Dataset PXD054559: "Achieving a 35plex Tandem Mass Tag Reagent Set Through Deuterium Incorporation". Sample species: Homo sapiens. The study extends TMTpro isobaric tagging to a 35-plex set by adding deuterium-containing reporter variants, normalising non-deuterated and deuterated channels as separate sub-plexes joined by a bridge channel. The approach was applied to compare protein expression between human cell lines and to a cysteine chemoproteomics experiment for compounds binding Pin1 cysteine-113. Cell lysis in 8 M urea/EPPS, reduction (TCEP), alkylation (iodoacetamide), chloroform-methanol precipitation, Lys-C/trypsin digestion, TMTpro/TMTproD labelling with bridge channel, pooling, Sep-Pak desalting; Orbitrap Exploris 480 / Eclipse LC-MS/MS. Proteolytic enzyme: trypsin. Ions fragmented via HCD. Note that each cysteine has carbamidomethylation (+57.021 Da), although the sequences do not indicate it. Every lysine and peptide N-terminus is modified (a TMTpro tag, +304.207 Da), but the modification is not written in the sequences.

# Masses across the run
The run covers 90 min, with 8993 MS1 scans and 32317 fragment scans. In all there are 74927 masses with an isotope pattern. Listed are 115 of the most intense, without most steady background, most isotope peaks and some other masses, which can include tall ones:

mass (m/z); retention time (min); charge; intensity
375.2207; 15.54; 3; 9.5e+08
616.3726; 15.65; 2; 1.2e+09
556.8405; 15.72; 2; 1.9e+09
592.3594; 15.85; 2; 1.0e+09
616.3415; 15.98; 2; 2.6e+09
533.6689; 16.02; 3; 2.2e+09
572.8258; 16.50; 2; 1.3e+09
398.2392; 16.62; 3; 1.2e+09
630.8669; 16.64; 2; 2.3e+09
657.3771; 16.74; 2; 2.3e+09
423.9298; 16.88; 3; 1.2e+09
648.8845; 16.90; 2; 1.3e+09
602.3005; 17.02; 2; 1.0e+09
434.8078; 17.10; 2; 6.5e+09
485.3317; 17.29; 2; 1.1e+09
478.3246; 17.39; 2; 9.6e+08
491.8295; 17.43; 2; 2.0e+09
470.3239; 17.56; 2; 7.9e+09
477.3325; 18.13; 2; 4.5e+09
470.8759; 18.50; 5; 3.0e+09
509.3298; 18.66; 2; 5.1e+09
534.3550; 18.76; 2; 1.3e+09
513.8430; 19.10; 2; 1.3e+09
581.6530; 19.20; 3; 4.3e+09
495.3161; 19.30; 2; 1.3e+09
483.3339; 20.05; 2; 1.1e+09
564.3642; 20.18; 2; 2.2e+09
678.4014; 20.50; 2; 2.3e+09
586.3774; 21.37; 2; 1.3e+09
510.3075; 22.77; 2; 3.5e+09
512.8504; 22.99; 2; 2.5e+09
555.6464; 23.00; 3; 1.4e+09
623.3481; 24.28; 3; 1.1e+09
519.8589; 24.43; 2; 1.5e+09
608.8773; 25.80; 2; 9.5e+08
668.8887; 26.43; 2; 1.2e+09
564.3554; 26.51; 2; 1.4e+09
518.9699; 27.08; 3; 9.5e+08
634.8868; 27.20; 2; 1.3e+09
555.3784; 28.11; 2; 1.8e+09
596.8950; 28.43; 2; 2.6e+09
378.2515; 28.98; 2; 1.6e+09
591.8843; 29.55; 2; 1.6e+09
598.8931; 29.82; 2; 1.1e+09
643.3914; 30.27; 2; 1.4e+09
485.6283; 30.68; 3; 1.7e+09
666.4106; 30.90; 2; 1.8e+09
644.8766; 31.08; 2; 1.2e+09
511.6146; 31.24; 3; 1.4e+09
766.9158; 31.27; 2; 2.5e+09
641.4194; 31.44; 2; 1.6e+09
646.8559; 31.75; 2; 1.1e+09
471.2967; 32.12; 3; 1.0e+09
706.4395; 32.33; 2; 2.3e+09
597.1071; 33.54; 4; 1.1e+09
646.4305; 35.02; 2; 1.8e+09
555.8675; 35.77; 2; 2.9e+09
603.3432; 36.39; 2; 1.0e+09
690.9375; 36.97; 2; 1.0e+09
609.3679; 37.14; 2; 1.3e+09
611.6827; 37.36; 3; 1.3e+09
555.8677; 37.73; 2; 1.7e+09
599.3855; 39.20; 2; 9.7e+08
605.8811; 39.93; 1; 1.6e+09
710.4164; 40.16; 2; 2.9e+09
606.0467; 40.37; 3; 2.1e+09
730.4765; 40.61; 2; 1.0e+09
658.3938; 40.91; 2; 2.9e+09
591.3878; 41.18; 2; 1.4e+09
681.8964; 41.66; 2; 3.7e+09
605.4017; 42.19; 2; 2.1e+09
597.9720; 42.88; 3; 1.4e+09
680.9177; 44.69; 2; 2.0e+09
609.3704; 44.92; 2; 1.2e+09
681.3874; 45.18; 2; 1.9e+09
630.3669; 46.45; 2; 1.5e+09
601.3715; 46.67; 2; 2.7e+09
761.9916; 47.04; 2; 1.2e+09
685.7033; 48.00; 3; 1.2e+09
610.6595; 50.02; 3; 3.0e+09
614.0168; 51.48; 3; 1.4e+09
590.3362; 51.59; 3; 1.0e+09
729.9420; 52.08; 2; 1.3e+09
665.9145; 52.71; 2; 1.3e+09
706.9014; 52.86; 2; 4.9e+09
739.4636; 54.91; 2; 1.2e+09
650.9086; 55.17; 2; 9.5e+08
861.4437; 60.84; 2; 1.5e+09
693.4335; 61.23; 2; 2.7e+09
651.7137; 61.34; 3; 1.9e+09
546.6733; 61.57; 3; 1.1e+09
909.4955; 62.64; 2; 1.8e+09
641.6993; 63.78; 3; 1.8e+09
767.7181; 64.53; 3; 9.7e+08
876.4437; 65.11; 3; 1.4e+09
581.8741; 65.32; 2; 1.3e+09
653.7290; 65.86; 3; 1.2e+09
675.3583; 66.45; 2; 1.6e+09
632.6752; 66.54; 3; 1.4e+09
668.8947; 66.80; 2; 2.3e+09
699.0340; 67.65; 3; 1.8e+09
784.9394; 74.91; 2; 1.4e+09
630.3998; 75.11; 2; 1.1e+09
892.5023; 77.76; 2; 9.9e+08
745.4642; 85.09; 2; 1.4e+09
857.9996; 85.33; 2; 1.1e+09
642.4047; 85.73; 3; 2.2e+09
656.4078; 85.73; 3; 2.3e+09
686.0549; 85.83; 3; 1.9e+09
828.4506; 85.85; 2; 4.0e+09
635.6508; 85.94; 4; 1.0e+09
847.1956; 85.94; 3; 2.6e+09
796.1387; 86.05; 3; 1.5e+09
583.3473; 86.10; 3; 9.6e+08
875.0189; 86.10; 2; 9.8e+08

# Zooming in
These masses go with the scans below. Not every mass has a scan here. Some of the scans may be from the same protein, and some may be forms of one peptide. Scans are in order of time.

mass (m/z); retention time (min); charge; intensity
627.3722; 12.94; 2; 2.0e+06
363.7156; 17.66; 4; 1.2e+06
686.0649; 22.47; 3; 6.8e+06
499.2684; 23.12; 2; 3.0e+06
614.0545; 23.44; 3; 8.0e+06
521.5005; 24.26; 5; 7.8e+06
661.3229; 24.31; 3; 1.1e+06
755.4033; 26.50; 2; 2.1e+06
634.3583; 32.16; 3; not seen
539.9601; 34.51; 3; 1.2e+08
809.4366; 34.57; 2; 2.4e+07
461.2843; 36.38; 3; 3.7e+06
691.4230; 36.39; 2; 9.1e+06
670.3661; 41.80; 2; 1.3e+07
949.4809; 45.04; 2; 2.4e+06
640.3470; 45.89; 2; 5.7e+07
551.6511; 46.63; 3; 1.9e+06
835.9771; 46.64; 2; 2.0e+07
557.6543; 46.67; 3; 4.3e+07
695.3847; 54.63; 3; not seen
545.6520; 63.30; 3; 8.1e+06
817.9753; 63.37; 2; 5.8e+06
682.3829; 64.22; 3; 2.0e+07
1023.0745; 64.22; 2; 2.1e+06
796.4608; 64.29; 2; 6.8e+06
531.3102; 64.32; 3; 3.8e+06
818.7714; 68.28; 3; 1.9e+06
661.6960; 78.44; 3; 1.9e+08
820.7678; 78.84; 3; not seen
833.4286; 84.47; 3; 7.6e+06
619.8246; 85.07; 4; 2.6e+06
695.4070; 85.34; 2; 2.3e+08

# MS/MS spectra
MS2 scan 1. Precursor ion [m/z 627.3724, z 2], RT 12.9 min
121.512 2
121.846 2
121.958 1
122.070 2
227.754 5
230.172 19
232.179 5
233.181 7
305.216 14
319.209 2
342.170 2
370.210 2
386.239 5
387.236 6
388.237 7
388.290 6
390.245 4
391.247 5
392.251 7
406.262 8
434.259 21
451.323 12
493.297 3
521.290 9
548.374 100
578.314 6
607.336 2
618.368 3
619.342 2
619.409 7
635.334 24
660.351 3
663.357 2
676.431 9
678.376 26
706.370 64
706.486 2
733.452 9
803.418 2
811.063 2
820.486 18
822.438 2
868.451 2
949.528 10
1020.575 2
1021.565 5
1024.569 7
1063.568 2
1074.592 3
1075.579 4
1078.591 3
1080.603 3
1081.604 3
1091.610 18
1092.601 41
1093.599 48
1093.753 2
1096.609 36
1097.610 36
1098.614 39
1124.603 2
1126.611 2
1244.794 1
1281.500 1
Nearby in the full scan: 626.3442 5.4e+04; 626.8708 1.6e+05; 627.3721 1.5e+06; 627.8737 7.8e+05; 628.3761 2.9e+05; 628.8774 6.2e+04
Match: ESGGAPK, firm
From: HAUS augmin-like complex subunit 8 (HAUS8, Q9BT25)
Ions assigned: 451.323 -> y1, 548.374 -> y2, 619.409 -> y3, 676.431 -> y4, 733.452 -> y5, 820.486 -> y6, 434.259 -> b1, 521.290 -> b2, 578.314 -> b3, 635.334 -> b4, 706.370 -> b5, 803.418 -> b6, 406.262 -> a1, 493.297 -> a2, 607.336 -> a4, 678.376 -> a5, 618.368 -> parent-H2O²⁺, 305.216 -> cleaved tag

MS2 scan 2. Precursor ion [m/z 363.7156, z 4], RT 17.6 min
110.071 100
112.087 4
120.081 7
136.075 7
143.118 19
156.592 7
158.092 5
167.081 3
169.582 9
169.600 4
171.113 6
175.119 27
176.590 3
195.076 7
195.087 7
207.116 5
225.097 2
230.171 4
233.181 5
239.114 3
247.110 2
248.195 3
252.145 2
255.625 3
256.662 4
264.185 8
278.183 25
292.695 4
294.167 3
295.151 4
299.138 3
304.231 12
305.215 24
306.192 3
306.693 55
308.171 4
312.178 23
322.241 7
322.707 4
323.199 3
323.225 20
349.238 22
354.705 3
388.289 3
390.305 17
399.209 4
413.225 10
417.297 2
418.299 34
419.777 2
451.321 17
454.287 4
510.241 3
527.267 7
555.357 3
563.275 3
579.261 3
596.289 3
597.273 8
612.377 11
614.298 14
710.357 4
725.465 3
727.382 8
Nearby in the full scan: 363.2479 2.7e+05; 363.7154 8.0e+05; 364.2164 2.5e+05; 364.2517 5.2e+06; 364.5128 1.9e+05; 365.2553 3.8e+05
Match: IHGILSNTHR, firm
From: Plexin domain-containing protein 2 (PLXDC2, Q6UX71)
Ions assigned: 175.119 -> y1, 312.178 -> y2, 156.592 -> y2²⁺, 413.225 -> y3, 207.116 -> y3²⁺, 527.267 -> y4, 614.298 -> y5, 727.382 -> y6, 418.299 -> b1, 555.357 -> b2, 278.183 -> b2²⁺, 612.377 -> b3, 306.693 -> b3²⁺, 725.465 -> b4, 419.777 -> b5²⁺, 158.092 -> y1-NH3, 294.167 -> y2-H2O, 295.151 -> y2-NH3, 510.241 -> y4-NH3, 255.625 -> y4-NH3²⁺, 596.289 -> y5-H2O, 597.273 -> y5-NH3, 299.138 -> y5-NH3²⁺, 710.357 -> y6-NH3, 454.287 -> b6-H2O²⁺, 390.305 -> a1, 143.118 -> GI-CO internal, 171.113 -> GI internal, 195.087 -> HG internal, 239.114 -> TH internal, 308.171 -> HGI internal, 110.071 -> imm H, 112.087 -> imm R-NH3, 305.215 -> cleaved tag

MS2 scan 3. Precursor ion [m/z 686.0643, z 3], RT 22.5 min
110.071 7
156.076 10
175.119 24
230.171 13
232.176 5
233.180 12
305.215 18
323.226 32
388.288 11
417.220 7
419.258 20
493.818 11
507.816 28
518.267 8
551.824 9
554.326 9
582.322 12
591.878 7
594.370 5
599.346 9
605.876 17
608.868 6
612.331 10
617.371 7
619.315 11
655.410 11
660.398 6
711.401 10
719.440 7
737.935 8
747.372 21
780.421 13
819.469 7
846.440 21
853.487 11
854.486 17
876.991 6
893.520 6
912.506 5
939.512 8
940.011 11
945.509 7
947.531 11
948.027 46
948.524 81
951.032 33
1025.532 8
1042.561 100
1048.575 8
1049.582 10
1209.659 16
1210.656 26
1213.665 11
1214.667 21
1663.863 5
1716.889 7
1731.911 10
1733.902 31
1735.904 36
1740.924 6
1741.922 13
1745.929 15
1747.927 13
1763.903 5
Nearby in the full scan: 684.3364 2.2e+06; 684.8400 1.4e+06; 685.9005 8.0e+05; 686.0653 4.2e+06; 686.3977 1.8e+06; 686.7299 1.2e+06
Match: NYKPVVQTTGNAR, firm
From: Neutral cholesterol ester hydrolase 1 (NCEH1, Q6PIU2)
Ions assigned: 175.119 -> y1, 417.220 -> y4, 518.267 -> y5, 619.315 -> y6, 747.372 -> y7, 846.440 -> y8, 945.509 -> y9, 1042.561 -> y10, 737.935 -> y11²⁺, 819.469 -> y12²⁺, 419.258 -> b1, 582.322 -> b2, 507.816 -> b3²⁺, 605.876 -> b5²⁺, 655.410 -> b6²⁺, 719.440 -> b7²⁺, 1025.532 -> y10-NH3, 554.326 -> a2, 305.215 -> cleaved tag

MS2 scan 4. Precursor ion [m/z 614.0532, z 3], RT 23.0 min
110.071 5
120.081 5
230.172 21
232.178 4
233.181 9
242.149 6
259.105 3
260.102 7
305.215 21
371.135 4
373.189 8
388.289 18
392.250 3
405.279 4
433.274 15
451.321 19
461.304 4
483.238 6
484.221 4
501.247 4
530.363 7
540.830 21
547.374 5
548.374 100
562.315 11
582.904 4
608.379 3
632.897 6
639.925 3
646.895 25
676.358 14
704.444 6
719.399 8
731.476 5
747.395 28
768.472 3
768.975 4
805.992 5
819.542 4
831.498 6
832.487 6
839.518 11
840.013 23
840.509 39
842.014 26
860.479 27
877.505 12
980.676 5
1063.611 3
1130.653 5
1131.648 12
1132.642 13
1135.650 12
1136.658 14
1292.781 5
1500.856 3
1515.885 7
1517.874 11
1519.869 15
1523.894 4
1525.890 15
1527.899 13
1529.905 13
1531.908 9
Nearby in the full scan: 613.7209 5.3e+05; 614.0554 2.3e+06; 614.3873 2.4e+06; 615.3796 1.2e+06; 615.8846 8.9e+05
Match: QENALKPK, firm
From: Large ribosomal subunit protein mL52 (MRPL52, Q86TS9)
Ions assigned: 451.321 -> y1, 548.374 -> y2, 980.676 -> y3, 582.904 -> y5²⁺, 639.925 -> y6²⁺, 704.444 -> y7²⁺, 433.274 -> b1, 562.315 -> b2, 676.358 -> b3, 747.395 -> b4, 860.479 -> b5, 1292.781 -> b6, 646.895 -> b6²⁺, 530.363 -> y2-H2O, 405.279 -> a1, 719.399 -> a4, 832.487 -> a5, 608.379 -> parent-NH3³⁺, 731.476 -> NALK internal, 305.215 -> cleaved tag

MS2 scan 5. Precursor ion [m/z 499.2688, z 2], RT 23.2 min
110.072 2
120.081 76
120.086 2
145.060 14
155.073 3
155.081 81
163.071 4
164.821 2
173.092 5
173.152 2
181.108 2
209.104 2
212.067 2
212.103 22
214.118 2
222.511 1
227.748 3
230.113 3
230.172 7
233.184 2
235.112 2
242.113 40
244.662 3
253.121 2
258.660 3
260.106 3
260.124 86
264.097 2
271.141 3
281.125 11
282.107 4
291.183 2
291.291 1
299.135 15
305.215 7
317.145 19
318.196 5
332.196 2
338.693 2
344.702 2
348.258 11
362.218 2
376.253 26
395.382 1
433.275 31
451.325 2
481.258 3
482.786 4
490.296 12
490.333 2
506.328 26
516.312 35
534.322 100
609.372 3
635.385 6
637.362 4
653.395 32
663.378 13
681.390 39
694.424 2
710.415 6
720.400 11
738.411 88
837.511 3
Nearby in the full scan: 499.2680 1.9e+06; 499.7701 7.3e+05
Match: AGTFGPGS, firm
From: Trafficking protein particle complex subunit 4 (TRAPPC4, Q9Y296)
Ions assigned: 163.071 -> y2, 260.124 -> y3, 317.145 -> y4, 376.253 -> b1, 433.275 -> b2, 534.322 -> b3, 681.390 -> b4, 738.411 -> b5, 145.060 -> y2-H2O, 242.113 -> y3-H2O, 299.135 -> y4-H2O, 516.312 -> b3-H2O, 663.378 -> b4-H2O, 720.400 -> b5-H2O, 348.258 -> a1, 506.328 -> a3, 653.395 -> a4, 710.415 -> a5, 155.081 -> GP internal, 212.103 -> GPG internal, 120.081 -> imm F, 305.215 -> cleaved tag

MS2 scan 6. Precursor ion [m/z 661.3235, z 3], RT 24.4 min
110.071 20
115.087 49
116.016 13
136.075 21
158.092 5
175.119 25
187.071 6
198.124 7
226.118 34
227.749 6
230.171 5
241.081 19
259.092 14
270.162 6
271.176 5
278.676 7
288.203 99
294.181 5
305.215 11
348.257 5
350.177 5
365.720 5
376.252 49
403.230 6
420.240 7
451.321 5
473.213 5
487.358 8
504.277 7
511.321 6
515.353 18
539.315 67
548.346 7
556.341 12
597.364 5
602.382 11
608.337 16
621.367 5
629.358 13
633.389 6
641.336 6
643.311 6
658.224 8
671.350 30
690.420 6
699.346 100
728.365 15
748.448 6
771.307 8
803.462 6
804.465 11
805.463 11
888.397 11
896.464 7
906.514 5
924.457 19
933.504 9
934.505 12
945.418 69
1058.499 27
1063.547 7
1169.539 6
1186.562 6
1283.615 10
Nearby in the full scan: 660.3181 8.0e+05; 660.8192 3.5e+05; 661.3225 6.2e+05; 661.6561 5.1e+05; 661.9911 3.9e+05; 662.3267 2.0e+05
Match: AYCPQIGCSHTDIR, firm
From: E3 SUMO-protein ligase NSE2 (NSMCE2, Q96MF7)
Ions assigned: 175.119 -> y1, 288.203 -> y2, 403.230 -> y3, 504.277 -> y4, 641.336 -> y5, 728.365 -> y6, 888.397 -> y7, 945.418 -> y8, 473.213 -> y8²⁺, 1058.499 -> y9, 1186.562 -> y10, 1283.615 -> y11, 376.252 -> b1, 539.315 -> b2, 699.346 -> b3, 924.457 -> b5, 158.092 -> y1-NH3, 271.176 -> y2-NH3, 1169.539 -> y10-NH3, 348.257 -> a1, 511.321 -> a2, 671.350 -> a3, 896.464 -> a5, 198.124 -> PQ-CO internal, 226.118 -> PQ internal, 110.071 -> imm H, 136.075 -> imm Y, 305.215 -> cleaved tag

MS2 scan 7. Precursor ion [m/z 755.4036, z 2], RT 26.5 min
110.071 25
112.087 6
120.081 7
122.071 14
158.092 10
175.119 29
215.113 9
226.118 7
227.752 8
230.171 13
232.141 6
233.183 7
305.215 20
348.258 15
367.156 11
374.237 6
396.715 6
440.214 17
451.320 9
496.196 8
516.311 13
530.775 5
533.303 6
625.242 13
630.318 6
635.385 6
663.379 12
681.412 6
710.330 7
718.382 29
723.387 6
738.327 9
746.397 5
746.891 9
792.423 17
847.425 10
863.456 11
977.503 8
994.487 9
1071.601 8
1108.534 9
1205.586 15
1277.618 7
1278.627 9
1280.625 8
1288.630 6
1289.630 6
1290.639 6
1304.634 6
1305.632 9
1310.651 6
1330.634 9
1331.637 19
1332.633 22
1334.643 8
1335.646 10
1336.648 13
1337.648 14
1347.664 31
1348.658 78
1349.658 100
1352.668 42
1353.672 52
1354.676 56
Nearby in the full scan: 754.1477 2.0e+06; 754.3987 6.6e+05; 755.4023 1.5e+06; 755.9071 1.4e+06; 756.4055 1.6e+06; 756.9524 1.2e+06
Match: PNFEANTTVGR, firm
From: Peroxiredoxin-6 (PRDX6, P30041)
Ions assigned: 175.119 -> y1, 232.141 -> y2, 533.303 -> y5, 718.382 -> y7, 847.425 -> y8, 994.487 -> y9, 1108.534 -> y10, 516.311 -> b2, 663.379 -> b3, 792.423 -> b4, 863.456 -> b5, 977.503 -> b6, 158.092 -> y1-NH3, 215.113 -> y2-NH3, 630.318 -> y6-NH3, 635.385 -> a3, 746.397 -> parent-H2O²⁺, 746.891 -> parent-NH3²⁺, 112.087 -> imm R-NH3, 120.081 -> imm F, 305.215 -> cleaved tag

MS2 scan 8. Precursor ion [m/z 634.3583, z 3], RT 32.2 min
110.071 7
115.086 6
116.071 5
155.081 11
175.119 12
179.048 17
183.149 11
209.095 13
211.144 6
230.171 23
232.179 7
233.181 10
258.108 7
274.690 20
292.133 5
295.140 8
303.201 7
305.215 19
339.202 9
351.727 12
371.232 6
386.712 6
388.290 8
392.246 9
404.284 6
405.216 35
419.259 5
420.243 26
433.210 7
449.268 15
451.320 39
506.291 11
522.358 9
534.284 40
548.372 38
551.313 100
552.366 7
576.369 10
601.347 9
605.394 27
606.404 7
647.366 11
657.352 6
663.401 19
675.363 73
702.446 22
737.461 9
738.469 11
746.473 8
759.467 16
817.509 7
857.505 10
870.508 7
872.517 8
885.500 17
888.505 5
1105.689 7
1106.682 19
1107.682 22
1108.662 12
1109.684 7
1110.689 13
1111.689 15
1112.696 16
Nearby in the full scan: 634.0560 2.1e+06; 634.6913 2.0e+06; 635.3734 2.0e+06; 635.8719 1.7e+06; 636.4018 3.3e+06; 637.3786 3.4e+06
Match: SGPEPLQEGPGPK, firm
From: Isoform 3 of Coronin-7 (CORO7, P57737-3) (or a close relative)
Ions assigned: 451.320 -> y1, 548.372 -> y2, 274.690 -> y2²⁺, 605.394 -> y3, 303.201 -> y3²⁺, 702.446 -> y4, 351.727 -> y4²⁺, 759.467 -> y5, 888.505 -> y6, 392.246 -> b1, 449.268 -> b2, 675.363 -> b4, 885.500 -> b6, 870.508 -> y6-H2O, 657.352 -> b4-H2O, 647.366 -> a4, 857.505 -> a6, 339.202 -> PLQ internal, 305.215 -> cleaved tag

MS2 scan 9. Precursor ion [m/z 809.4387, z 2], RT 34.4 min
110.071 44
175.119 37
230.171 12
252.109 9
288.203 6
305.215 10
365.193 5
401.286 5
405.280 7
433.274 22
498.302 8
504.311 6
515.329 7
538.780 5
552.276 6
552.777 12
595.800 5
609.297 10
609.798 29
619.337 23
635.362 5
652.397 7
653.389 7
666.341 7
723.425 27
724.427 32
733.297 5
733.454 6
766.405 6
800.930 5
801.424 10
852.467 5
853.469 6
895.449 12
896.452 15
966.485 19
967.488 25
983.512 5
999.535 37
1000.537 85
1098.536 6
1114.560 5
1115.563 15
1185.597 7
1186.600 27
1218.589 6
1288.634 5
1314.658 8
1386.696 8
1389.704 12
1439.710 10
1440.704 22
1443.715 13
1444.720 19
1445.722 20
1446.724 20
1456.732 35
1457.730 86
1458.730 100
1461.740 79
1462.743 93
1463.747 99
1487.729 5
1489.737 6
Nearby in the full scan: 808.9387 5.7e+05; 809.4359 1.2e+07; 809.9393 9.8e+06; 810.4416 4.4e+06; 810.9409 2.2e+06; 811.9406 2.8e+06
Match: QADFEAHNILR, firm
From: GMP synthase [glutamine-hydrolyzing] (GMPS, P49915)
Ions assigned: 175.119 -> y1, 288.203 -> y2, 401.286 -> y3, 515.329 -> y4, 723.425 -> y6, 852.467 -> y7, 999.535 -> y8, 1114.560 -> y9, 1185.597 -> y10, 433.274 -> b1, 504.311 -> b2, 619.337 -> b3, 766.405 -> b4, 895.449 -> b5, 966.485 -> b6, 552.276 -> b7²⁺, 609.297 -> b8²⁺, 498.302 -> y4-NH3, 635.362 -> y5-NH3, 405.280 -> a1, 800.930 -> parent-NH3²⁺, 365.193 -> HNI internal, 110.071 -> imm H, 305.215 -> cleaved tag

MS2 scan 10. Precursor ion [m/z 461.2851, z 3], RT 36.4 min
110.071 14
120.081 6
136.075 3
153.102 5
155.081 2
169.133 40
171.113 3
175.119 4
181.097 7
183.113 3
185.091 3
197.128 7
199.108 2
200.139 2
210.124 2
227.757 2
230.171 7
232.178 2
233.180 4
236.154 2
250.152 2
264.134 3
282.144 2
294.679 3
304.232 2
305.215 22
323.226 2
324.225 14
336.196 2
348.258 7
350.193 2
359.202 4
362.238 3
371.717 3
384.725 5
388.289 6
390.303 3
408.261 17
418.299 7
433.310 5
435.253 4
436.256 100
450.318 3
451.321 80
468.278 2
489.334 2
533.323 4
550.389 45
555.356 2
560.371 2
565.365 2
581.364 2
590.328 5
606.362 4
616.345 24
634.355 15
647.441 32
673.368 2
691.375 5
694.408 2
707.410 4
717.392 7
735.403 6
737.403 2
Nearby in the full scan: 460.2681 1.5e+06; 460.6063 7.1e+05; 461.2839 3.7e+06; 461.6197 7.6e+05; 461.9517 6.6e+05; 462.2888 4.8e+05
Match: MPTTPVK, good
From: TBC1 domain family member 22A (TBC1D22A, Q8WUA7)
Ions assigned: 451.321 -> y1, 550.389 -> y2, 647.441 -> y3, 324.225 -> y3²⁺, 436.256 -> b1, 634.355 -> b3, 735.403 -> b4, 433.310 -> y1-H2O, 616.345 -> b3-H2O, 717.392 -> b4-H2O, 408.261 -> a1, 606.362 -> a3, 707.410 -> a4, 169.133 -> PV-CO internal, 171.113 -> PT-CO internal, 181.097 -> PT-H2O internal, 197.128 -> PV internal, 199.108 -> PT internal, 305.215 -> cleaved tag

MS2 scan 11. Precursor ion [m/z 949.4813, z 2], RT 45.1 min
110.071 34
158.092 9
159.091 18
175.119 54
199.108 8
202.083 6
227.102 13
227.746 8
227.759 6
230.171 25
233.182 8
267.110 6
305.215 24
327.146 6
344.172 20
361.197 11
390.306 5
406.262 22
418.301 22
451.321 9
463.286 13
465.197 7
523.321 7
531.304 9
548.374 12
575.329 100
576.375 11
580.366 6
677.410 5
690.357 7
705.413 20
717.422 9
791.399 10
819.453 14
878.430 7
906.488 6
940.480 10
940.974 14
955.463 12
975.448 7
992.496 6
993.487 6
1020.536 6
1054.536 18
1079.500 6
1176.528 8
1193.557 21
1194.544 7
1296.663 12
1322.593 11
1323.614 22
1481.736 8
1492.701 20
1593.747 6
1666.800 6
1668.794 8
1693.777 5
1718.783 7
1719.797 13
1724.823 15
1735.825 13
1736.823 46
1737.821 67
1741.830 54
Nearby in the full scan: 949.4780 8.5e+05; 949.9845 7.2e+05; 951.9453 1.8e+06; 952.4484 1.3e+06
Match: TGLENSNSTDTLWR, firm
From: MAX gene-associated protein (MGA, Q8IWI9)
Ions assigned: 175.119 -> y1, 361.197 -> y2, 575.329 -> y4, 690.357 -> y5, 791.399 -> y6, 878.430 -> y7, 992.496 -> y8, 1079.500 -> y9, 1193.557 -> y10, 1322.593 -> y11, 1492.701 -> y13, 406.262 -> b1, 463.286 -> b2, 576.375 -> b3, 705.413 -> b4, 819.453 -> b5, 906.488 -> b6, 1020.536 -> b7, 1323.614 -> b10, 158.092 -> y1-NH3, 344.172 -> y2-NH3, 975.448 -> y8-NH3, 1176.528 -> y10-NH3, 548.374 -> a3, 677.410 -> a4, 940.480 -> parent-H2O²⁺, 940.974 -> parent-NH3²⁺, 202.083 -> NS internal, 159.091 -> imm W, 305.215 -> cleaved tag

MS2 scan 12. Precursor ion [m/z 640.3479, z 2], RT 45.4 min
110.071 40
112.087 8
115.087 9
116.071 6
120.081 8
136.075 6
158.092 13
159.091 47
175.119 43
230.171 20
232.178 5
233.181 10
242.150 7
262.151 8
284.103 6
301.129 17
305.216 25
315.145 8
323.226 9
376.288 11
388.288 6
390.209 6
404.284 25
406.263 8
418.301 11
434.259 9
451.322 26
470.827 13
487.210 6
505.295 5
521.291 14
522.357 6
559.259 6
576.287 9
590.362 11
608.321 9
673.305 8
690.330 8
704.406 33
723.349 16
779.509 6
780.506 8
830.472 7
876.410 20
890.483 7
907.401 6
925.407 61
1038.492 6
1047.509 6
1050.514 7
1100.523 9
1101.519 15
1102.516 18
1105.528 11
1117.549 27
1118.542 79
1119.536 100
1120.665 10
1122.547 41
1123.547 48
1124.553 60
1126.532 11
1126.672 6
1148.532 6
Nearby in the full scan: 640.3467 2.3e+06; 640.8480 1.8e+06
Match: VWNWQSR, firm
From: Coatomer subunit alpha (COPA, P53621)
Ions assigned: 175.119 -> y1, 262.151 -> y2, 390.209 -> y3, 576.287 -> y4, 690.330 -> y5, 876.410 -> y6, 404.284 -> b1, 590.362 -> b2, 704.406 -> b3, 890.483 -> b4, 158.092 -> y1-NH3, 559.259 -> y4-NH3, 673.305 -> y5-NH3, 376.288 -> a1, 487.210 -> WNW internal, 112.087 -> imm R-NH3, 159.091 -> imm W, 305.216 -> cleaved tag

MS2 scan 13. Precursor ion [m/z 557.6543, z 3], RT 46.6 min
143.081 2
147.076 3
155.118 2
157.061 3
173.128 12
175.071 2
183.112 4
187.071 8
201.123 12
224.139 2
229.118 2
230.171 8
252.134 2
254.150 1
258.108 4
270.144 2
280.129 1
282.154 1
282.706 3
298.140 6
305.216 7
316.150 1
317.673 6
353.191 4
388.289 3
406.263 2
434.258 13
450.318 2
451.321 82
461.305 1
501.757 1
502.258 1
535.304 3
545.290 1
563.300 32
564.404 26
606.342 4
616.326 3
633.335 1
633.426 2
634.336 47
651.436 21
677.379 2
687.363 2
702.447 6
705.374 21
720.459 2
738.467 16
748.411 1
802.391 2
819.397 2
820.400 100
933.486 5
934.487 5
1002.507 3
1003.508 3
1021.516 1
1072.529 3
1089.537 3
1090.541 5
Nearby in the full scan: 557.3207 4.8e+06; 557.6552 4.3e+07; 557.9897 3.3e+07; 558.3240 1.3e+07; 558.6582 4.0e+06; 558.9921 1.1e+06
Match: EEAADLSSLK, firm
From: Peroxiredoxin-like 2A (PRXL2A, Q9BRX8)
Ions assigned: 451.321 -> y1, 564.404 -> y2, 282.706 -> y2²⁺, 651.436 -> y3, 738.467 -> y4, 434.258 -> b1, 563.300 -> b2, 634.336 -> b3, 705.374 -> b4, 820.400 -> b5, 933.486 -> b6, 633.426 -> y3-H2O, 720.459 -> y4-H2O, 545.290 -> b2-H2O, 616.326 -> b3-H2O, 687.363 -> b4-H2O, 802.391 -> b5-H2O, 1002.507 -> b7-H2O, 1089.537 -> b8-H2O, 406.263 -> a1, 535.304 -> a2, 606.342 -> a3, 677.379 -> a4, 143.081 -> AA internal, 147.076 -> SS-CO internal, 157.061 -> SS-H2O internal, 173.128 -> LS-CO internal, 175.071 -> SS internal, 183.112 -> LS-H2O internal, 187.071 -> AD internal, 201.123 -> LS internal, 229.118 -> DL internal, 258.108 -> AAD internal, 298.140 -> DLS-H2O internal, 316.150 -> DLS internal, 305.216 -> cleaved tag, 934.487 -> b6+i, 1003.508 -> b7-H2O+i

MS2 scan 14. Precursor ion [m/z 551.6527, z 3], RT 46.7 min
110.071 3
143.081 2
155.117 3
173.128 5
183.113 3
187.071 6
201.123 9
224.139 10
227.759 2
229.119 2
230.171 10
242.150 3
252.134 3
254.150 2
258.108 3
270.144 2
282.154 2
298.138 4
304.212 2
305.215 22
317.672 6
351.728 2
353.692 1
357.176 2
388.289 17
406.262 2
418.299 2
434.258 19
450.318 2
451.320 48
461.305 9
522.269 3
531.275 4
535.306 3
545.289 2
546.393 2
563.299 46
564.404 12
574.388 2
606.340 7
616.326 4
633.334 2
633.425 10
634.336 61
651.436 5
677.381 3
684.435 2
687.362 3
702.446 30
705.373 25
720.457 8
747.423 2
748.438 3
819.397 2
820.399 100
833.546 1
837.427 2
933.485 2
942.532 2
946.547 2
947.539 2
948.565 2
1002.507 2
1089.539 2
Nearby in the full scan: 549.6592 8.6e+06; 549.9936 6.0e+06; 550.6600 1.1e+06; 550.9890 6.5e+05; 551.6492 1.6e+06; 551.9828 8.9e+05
Relative to scan 13, this peptide measures about 18.00 Da lighter. Shared peaks include scan 13's b2, b3, b4, b5, b6, y1, y2 and y3. Shifted by that mass: that scan's y4 to 720.457.
Match: EEAADLS(-h2o)SLK, fair or EEAADLSS(-h2o)LK, speculative
From: Peroxiredoxin-like 2A (PRXL2A, Q9BRX8)
Ions assigned for the first candidate: 451.320 -> y1, 564.404 -> y2, 651.436 -> y3, 720.457 -> y4, 833.546 -> y5, 948.565 -> y6, 434.258 -> b1, 563.299 -> b2, 634.336 -> b3, 705.373 -> b4, 820.399 -> b5, 933.485 -> b6, 1002.507 -> b7, 1089.539 -> b8, 546.393 -> y2-H2O, 633.425 -> y3-H2O, 702.446 -> y4-H2O, 351.728 -> y4-H2O²⁺, 545.289 -> b2-H2O, 616.326 -> b3-H2O, 687.362 -> b4-H2O, 406.262 -> a1, 535.306 -> a2, 606.340 -> a3, 677.381 -> a4, 143.081 -> AA internal, 155.117 -> LS(-h2o)-CO internal, 173.128 -> SL-CO internal, 183.113 -> LS(-h2o) internal, 187.071 -> AD internal, 201.123 -> SL internal, 229.119 -> DL internal, 252.134 -> LS(-h2o)S-H2O internal, 258.108 -> AAD internal, 270.144 -> LS(-h2o)S internal, 298.138 -> DLS(-h2o) internal, 305.215 -> cleaved tag

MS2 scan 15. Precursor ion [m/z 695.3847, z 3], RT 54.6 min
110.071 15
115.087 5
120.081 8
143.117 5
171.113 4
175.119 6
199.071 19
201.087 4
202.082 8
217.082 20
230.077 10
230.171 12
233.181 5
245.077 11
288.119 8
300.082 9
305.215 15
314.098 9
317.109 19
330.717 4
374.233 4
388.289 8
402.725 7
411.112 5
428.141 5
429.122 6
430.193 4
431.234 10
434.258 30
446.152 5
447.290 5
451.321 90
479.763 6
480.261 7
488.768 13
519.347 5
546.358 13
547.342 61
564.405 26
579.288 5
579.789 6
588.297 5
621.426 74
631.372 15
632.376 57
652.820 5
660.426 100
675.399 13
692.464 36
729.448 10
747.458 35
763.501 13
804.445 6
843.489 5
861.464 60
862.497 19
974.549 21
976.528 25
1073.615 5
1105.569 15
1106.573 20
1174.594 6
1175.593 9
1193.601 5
Match: ELLSNDESEAAGLK, firm
From: PH and SEC7 domain-containing protein 3 (PSD3, Q9NYI0)
Ions assigned: 451.321 -> y1, 564.405 -> y2, 621.426 -> y3, 692.464 -> y4, 763.501 -> y5, 434.258 -> b1, 547.342 -> b2, 660.426 -> b3, 747.458 -> b4, 976.528 -> b6, 1105.569 -> b7, 729.448 -> b4-H2O, 843.489 -> b5-H2O, 1174.594 -> b8-H2O, 519.347 -> a2, 143.117 -> GL-CO internal, 171.113 -> GL internal, 199.071 -> ES-H2O internal, 201.087 -> EA internal, 202.082 -> SN internal, 217.082 -> ES internal, 230.077 -> ND internal, 245.077 -> DE internal, 288.119 -> SEA internal, 317.109 -> SND internal, 430.193 -> LSND internal, 446.152 -> SNDE internal, 305.215 -> cleaved tag, 1106.573 -> b7+i, 1175.593 -> b8-H2O+i

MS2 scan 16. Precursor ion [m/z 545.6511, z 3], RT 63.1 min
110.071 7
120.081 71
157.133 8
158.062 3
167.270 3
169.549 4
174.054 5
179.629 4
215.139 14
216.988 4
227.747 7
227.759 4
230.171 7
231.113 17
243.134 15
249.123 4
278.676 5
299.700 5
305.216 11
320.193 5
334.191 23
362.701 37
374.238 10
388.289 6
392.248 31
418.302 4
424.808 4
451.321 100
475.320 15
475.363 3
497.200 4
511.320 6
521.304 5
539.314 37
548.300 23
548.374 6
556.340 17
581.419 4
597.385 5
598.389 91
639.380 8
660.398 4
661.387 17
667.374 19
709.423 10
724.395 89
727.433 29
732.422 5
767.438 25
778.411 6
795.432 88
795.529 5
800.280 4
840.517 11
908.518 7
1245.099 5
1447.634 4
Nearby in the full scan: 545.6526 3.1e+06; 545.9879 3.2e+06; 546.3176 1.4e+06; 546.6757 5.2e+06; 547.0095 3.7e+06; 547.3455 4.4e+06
Match: SFQGALEFK, firm
From: ATP-binding cassette sub-family B member 10, mitochondrial (ABCB10, Q9NRK6)
Ions assigned: 451.321 -> y1, 598.389 -> y2, 299.700 -> y2²⁺, 727.433 -> y3, 840.517 -> y4, 392.248 -> b1, 539.314 -> b2, 667.374 -> b3, 724.395 -> b4, 795.432 -> b5, 908.518 -> b6, 709.423 -> y3-H2O, 521.304 -> b2-H2O, 778.411 -> b5-NH3, 511.320 -> a2, 639.380 -> a3, 767.438 -> a5, 215.139 -> LE-CO internal, 243.134 -> LE internal, 120.081 -> imm F, 305.216 -> cleaved tag

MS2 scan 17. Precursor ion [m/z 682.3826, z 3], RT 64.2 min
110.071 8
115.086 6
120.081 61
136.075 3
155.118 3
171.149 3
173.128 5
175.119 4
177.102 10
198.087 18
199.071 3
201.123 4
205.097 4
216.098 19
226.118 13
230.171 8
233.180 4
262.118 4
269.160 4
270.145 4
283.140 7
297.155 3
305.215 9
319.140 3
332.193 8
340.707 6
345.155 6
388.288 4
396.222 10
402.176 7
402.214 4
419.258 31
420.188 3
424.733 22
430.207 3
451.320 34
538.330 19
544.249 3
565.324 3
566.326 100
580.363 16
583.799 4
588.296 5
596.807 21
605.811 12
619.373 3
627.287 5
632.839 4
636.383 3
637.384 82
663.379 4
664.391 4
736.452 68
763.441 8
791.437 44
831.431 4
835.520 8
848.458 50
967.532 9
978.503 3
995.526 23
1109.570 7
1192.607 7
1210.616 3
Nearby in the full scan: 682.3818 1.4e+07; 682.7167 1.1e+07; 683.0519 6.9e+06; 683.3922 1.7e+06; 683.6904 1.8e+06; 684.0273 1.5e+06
Match: NFPQGFNTVVGEK, firm
From: ATP-binding cassette sub-family B member 10, mitochondrial (ABCB10, Q9NRK6)
Ions assigned: 451.320 -> y1, 580.363 -> y2, 637.384 -> y3, 736.452 -> y4, 835.520 -> y5, 419.258 -> b1, 566.326 -> b2, 663.379 -> b3, 791.437 -> b4, 848.458 -> b5, 995.526 -> b6, 1109.570 -> b7, 1210.616 -> b8, 619.373 -> y3-H2O, 831.431 -> b5-NH3, 978.503 -> b6-NH3, 1192.607 -> b8-H2O, 538.330 -> a2, 763.441 -> a4, 967.532 -> a6, 173.128 -> TV-CO internal, 177.102 -> GF-CO internal, 198.087 -> NT-H2O internal, 201.123 -> TV internal, 205.097 -> GF internal, 216.098 -> NT internal, 226.118 -> PQ internal, 262.118 -> FN internal, 283.140 -> PQG internal, 319.140 -> GFN internal, 420.188 -> GFNT internal, 430.207 -> FPQG internal, 544.249 -> PQGFN internal, 120.081 -> imm F, 305.215 -> cleaved tag

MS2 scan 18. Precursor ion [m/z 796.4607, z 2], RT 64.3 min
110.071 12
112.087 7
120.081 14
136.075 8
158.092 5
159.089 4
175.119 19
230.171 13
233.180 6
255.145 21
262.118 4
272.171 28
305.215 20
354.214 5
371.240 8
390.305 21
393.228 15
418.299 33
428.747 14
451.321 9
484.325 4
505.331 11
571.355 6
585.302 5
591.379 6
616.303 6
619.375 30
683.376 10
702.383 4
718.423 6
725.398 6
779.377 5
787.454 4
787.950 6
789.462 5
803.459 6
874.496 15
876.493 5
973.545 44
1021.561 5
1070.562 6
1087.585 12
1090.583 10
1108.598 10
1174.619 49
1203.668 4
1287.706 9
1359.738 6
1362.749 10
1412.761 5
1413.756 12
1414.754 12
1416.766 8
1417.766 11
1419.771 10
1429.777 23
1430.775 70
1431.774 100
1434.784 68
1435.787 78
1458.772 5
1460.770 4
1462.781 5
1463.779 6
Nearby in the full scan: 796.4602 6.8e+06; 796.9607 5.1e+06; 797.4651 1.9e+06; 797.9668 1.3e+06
Match: ISNPSAFSIVPR, firm
From: MAX gene-associated protein (MGA, Q8IWI9)
Ions assigned: 175.119 -> y1, 272.171 -> y2, 371.240 -> y3, 484.325 -> y4, 571.355 -> y5, 718.423 -> y6, 789.462 -> y7, 876.493 -> y8, 973.545 -> y9, 1087.585 -> y10, 1174.619 -> y11, 418.299 -> b1, 505.331 -> b2, 619.375 -> b3, 803.459 -> b5, 874.496 -> b6, 1021.561 -> b7, 1108.598 -> b8, 158.092 -> y1-NH3, 255.145 -> y2-NH3, 354.214 -> y3-NH3, 1070.562 -> y10-NH3, 1090.583 -> b8-H2O, 1203.668 -> b9-H2O, 390.305 -> a1, 591.379 -> a3, 787.454 -> parent-H2O²⁺, 787.950 -> parent-NH3²⁺, 112.087 -> imm R-NH3, 120.081 -> imm F, 305.215 -> cleaved tag

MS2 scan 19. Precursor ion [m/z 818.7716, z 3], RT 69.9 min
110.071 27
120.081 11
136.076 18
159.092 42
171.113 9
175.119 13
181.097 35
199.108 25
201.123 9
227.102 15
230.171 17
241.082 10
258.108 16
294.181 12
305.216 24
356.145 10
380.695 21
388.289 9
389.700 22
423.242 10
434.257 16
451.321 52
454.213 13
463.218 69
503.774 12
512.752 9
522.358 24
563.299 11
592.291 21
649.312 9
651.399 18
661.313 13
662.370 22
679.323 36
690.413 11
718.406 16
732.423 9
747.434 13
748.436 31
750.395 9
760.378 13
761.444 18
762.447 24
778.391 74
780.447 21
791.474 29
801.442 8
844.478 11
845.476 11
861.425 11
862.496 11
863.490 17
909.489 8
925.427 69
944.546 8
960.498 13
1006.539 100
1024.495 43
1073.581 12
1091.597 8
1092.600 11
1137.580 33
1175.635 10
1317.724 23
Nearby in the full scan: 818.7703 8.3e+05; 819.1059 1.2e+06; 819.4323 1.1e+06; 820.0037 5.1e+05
Match: DGDSVM(ox)VLPTIPEEEAK, firm
From: Peroxiredoxin-6 (PRDX6, P30041)
Ions assigned: 451.321 -> y1, 522.358 -> y2, 651.399 -> y3, 780.447 -> y4, 909.489 -> y5, 1006.539 -> y6, 503.774 -> y6²⁺, 1317.724 -> y9, 592.291 -> b3, 679.323 -> b4, 778.391 -> b5, 925.427 -> b6, 1024.495 -> b7, 1137.580 -> b8, 661.313 -> b4-H2O, 760.378 -> b5-H2O, 861.425 -> b6-CH4SO, 960.498 -> b7-CH4SO, 1073.581 -> b8-CH4SO, 750.395 -> a5, 171.113 -> PT-CO internal, 181.097 -> PT-H2O internal, 199.108 -> PT internal, 227.102 -> PE internal, 356.145 -> PEE internal, 305.216 -> cleaved tag

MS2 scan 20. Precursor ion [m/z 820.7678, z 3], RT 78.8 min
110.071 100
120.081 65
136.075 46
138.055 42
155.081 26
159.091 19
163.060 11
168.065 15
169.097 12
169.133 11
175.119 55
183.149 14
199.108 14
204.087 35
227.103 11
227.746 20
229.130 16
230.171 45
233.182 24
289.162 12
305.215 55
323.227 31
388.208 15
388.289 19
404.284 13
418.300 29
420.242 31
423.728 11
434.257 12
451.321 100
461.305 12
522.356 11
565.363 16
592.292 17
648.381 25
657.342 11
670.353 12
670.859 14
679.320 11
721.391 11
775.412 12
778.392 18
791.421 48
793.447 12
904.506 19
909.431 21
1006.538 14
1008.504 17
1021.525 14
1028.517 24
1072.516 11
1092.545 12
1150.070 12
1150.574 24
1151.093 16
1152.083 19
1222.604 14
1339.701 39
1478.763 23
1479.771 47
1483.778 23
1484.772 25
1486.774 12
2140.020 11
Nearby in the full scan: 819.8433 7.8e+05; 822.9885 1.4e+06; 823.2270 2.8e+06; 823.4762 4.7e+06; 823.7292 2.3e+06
Against scan 19, the neutral mass is about 5.99 Da heavier. Shared peaks include that scan's b3, b4, b5, y1 and y2.
Match: DGDSVMVLPTIPEEEAK and a sodium ion in place of a proton (+21.982 Da), position not fixed by the fragments, good
From: Peroxiredoxin-6 (PRDX6, P30041)
Ions assigned: 451.321 -> y1, 522.356 -> y2, 1028.517 -> y6, 1339.701 -> y9, 670.353 -> y9²⁺, 420.242 -> b1, 592.292 -> b3, 679.320 -> b4, 778.392 -> b5, 909.431 -> b6, 1008.504 -> b7, 305.215 -> cleaved tag, 670.859 -> y9²⁺+i

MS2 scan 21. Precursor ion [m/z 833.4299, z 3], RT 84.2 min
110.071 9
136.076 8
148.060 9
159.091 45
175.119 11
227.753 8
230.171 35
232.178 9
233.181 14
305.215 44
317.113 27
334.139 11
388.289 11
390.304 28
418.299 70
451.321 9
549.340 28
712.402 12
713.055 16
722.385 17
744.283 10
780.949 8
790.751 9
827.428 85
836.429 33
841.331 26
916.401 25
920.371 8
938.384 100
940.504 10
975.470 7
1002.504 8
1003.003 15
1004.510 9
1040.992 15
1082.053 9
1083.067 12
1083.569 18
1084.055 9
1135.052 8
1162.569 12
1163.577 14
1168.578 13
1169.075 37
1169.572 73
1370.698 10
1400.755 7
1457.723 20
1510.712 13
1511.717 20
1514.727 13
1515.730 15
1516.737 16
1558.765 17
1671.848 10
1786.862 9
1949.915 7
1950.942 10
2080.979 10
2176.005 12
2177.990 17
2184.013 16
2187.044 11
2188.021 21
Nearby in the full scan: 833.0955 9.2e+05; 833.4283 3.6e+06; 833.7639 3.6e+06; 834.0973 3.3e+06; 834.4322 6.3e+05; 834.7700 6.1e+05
Match: IMYDLTSKPPGTTEWE with a sodium ion in place of a proton (+21.982 Da) (unlocalised), good
From: GMP synthase [glutamine-hydrolyzing] (GMPS, P49915)
Ions assigned: 148.060 -> y1, 334.139 -> y2, 744.283 -> y6, 841.331 -> y7, 938.384 -> y8, 1370.698 -> y9, 1457.723 -> y10, 1558.765 -> y11, 1671.848 -> y12, 836.429 -> y12²⁺, 1786.862 -> y13, 975.470 -> y14²⁺, 2080.979 -> y15, 1040.992 -> y15²⁺, 418.299 -> b1, 549.340 -> b2, 712.402 -> b3, 827.428 -> b4, 940.504 -> b5, 780.949 -> b8²⁺, 1083.067 -> b14²⁺, 920.371 -> y8-H2O, 390.304 -> a1, 136.076 -> imm Y, 159.091 -> imm W, 305.215 -> cleaved tag, 1083.569 -> b14²⁺+i

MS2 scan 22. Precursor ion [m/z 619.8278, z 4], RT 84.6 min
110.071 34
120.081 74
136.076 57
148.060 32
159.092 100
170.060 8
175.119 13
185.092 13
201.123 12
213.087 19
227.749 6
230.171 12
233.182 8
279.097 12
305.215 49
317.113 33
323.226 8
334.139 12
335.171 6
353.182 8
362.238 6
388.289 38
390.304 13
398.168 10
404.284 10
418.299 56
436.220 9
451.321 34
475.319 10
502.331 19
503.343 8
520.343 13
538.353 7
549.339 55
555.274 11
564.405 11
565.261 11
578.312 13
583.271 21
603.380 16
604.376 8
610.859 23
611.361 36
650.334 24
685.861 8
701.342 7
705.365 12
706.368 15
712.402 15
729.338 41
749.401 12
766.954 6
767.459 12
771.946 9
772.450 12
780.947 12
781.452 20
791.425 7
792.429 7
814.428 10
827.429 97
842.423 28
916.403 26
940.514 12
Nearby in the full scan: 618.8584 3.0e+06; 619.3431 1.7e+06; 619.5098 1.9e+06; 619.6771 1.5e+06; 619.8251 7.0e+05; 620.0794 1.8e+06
Relative to scan 21, the neutral mass is about 21.99 Da lighter. The peaks in common include that scan's b1, b2, b3, b4, b5, b8²⁺, y1 and y2. Moved by the same mass: scan 21's y8 to 916.403.
Match: IMYDLTSKPPGTTEWE, firm
From: GMP synthase [glutamine-hydrolyzing] (GMPS, P49915)
Ions assigned: 148.060 -> y1, 334.139 -> y2, 916.403 -> y8, 418.299 -> b1, 549.339 -> b2, 712.402 -> b3, 827.429 -> b4, 940.514 -> b5, 780.947 -> b8²⁺, 771.946 -> b8-H2O²⁺, 390.304 -> a1, 353.182 -> PPGT internal, 583.271 -> PPGTTE internal, 136.076 -> imm Y, 159.092 -> imm W, 305.215 -> cleaved tag, 772.450 -> b8-H2O²⁺+i, 781.452 -> b8²⁺+i

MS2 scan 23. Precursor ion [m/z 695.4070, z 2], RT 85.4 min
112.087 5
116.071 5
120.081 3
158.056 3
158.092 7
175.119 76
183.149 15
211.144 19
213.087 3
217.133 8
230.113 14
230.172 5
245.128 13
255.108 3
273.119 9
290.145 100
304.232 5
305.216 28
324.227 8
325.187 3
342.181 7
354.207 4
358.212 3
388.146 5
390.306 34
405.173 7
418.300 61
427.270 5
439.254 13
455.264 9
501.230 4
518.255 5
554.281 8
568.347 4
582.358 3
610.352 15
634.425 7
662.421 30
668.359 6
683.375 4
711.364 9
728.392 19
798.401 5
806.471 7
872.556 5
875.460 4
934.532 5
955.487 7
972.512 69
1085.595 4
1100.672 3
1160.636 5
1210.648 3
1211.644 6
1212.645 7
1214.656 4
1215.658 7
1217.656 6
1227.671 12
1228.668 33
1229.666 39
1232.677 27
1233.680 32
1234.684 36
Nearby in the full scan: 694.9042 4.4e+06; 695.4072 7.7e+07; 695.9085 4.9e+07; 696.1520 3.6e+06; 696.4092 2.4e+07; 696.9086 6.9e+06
Match: LPFPIIDDR, firm
From: Peroxiredoxin-6 (PRDX6, P30041)
Ions assigned: 175.119 -> y1, 290.145 -> y2, 405.173 -> y3, 518.255 -> y4, 728.392 -> y6, 875.460 -> y7, 972.512 -> y8, 418.300 -> b1, 662.421 -> b3, 872.556 -> b5, 1100.672 -> b7, 158.092 -> y1-NH3, 273.119 -> y2-NH3, 388.146 -> y3-NH3, 501.230 -> y4-NH3, 711.364 -> y6-NH3, 955.487 -> y8-NH3, 390.306 -> a1, 634.425 -> a3, 183.149 -> PI-CO internal, 211.144 -> PI internal, 217.133 -> PF-CO internal, 245.128 -> PF internal, 324.227 -> PII internal, 342.181 -> PFP internal, 358.212 -> FPI internal, 439.254 -> PIID internal, 455.264 -> PFPI internal, 554.281 -> PIIDD internal, 568.347 -> PFPII internal, 683.375 -> PFPIID internal, 112.087 -> imm R-NH3, 120.081 -> imm F, 305.216 -> cleaved tag

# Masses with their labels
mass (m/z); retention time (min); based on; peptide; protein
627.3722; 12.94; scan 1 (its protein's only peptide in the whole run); ESGGAPK; HAUS8 (rests on one peptide)
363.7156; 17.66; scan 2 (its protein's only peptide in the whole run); IHGILSNTHR; PLXDC2 (rests on one peptide)
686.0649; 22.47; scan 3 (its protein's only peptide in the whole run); NYKPVVQTTGNAR; NCEH1 (rests on one peptide)
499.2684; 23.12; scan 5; AGTFGPGS; TRAPPC4
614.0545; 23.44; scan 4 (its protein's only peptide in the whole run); QENALKPK; MRPL52 (rests on one peptide)
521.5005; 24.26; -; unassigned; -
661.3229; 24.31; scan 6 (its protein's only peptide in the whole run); AYCPQIGCSHTDIR; NSMCE2 (rests on one peptide)
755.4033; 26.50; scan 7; PNFEANTTVGR; PRDX6
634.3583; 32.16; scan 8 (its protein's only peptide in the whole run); SGPEPLQEGPGPK; CORO7 (or a close relative) (rests on one peptide)
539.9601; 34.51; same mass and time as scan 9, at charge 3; QADFEAHNILR; GMPS
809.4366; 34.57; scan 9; QADFEAHNILR; GMPS
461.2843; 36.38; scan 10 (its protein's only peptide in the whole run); MPTTPVK; TBC1D22A (rests on one peptide)
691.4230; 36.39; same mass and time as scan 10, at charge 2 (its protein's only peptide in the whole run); MPTTPVK; TBC1D22A (rests on one peptide)
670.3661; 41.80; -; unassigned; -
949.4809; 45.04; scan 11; TGLENSNSTDTLWR; MGA
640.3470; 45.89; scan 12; VWNWQSR; COPA
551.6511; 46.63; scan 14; EEAADLS(-h2o)SLK (site uncertain); PRXL2A
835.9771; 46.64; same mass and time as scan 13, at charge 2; EEAADLSSLK; PRXL2A
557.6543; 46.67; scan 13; EEAADLSSLK; PRXL2A
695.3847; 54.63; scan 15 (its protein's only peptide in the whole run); ELLSNDESEAAGLK; PSD3 (rests on one peptide)
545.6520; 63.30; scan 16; SFQGALEFK; ABCB10
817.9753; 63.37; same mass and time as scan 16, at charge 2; SFQGALEFK; ABCB10
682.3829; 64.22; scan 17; NFPQGFNTVVGEK; ABCB10
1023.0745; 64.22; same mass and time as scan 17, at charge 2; NFPQGFNTVVGEK; ABCB10
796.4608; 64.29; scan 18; ISNPSAFSIVPR; MGA
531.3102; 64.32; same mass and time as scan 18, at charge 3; ISNPSAFSIVPR; MGA
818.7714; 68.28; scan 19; DGDSVM(ox)VLPTIPEEEAK; PRDX6
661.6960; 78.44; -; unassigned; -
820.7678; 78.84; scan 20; DGDSVMVLPTIPEEEAK with a sodium ion in place of a proton (+21.982 Da) (unlocalised); PRDX6
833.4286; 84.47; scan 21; IMYDLTSKPPGTTEWE, carrying a sodium ion in place of a proton (+21.982 Da) at an undetermined site; GMPS
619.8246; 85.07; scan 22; IMYDLTSKPPGTTEWE; GMPS
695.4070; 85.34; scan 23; LPFPIIDDR; PRDX6

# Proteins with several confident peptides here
- Scans 7, 19, 20 and 23: 3 peptides of Peroxiredoxin-6 (PRDX6, P30041). These scans cover residues 12-22, 98-106 and 183-199 of its 224 residues.
- Scans 9, 21 and 22: 2 peptides of GMP synthase [glutamine-hydrolyzing] (GMPS, P49915). These scans cover residues 590-600 and 678-693 of its 693 residues.
- Scans 11 and 18: 2 peptides of MAX gene-associated protein (MGA, Q8IWI9). These scans cover residues 2247-2258 and 2971-2984 of its 3065 residues.
- Scans 16 and 17: 2 peptides of ATP-binding cassette sub-family B member 10, mitochondrial (ABCB10, Q9NRK6). These scans cover residues 487-495 and 618-630 of its 738 residues.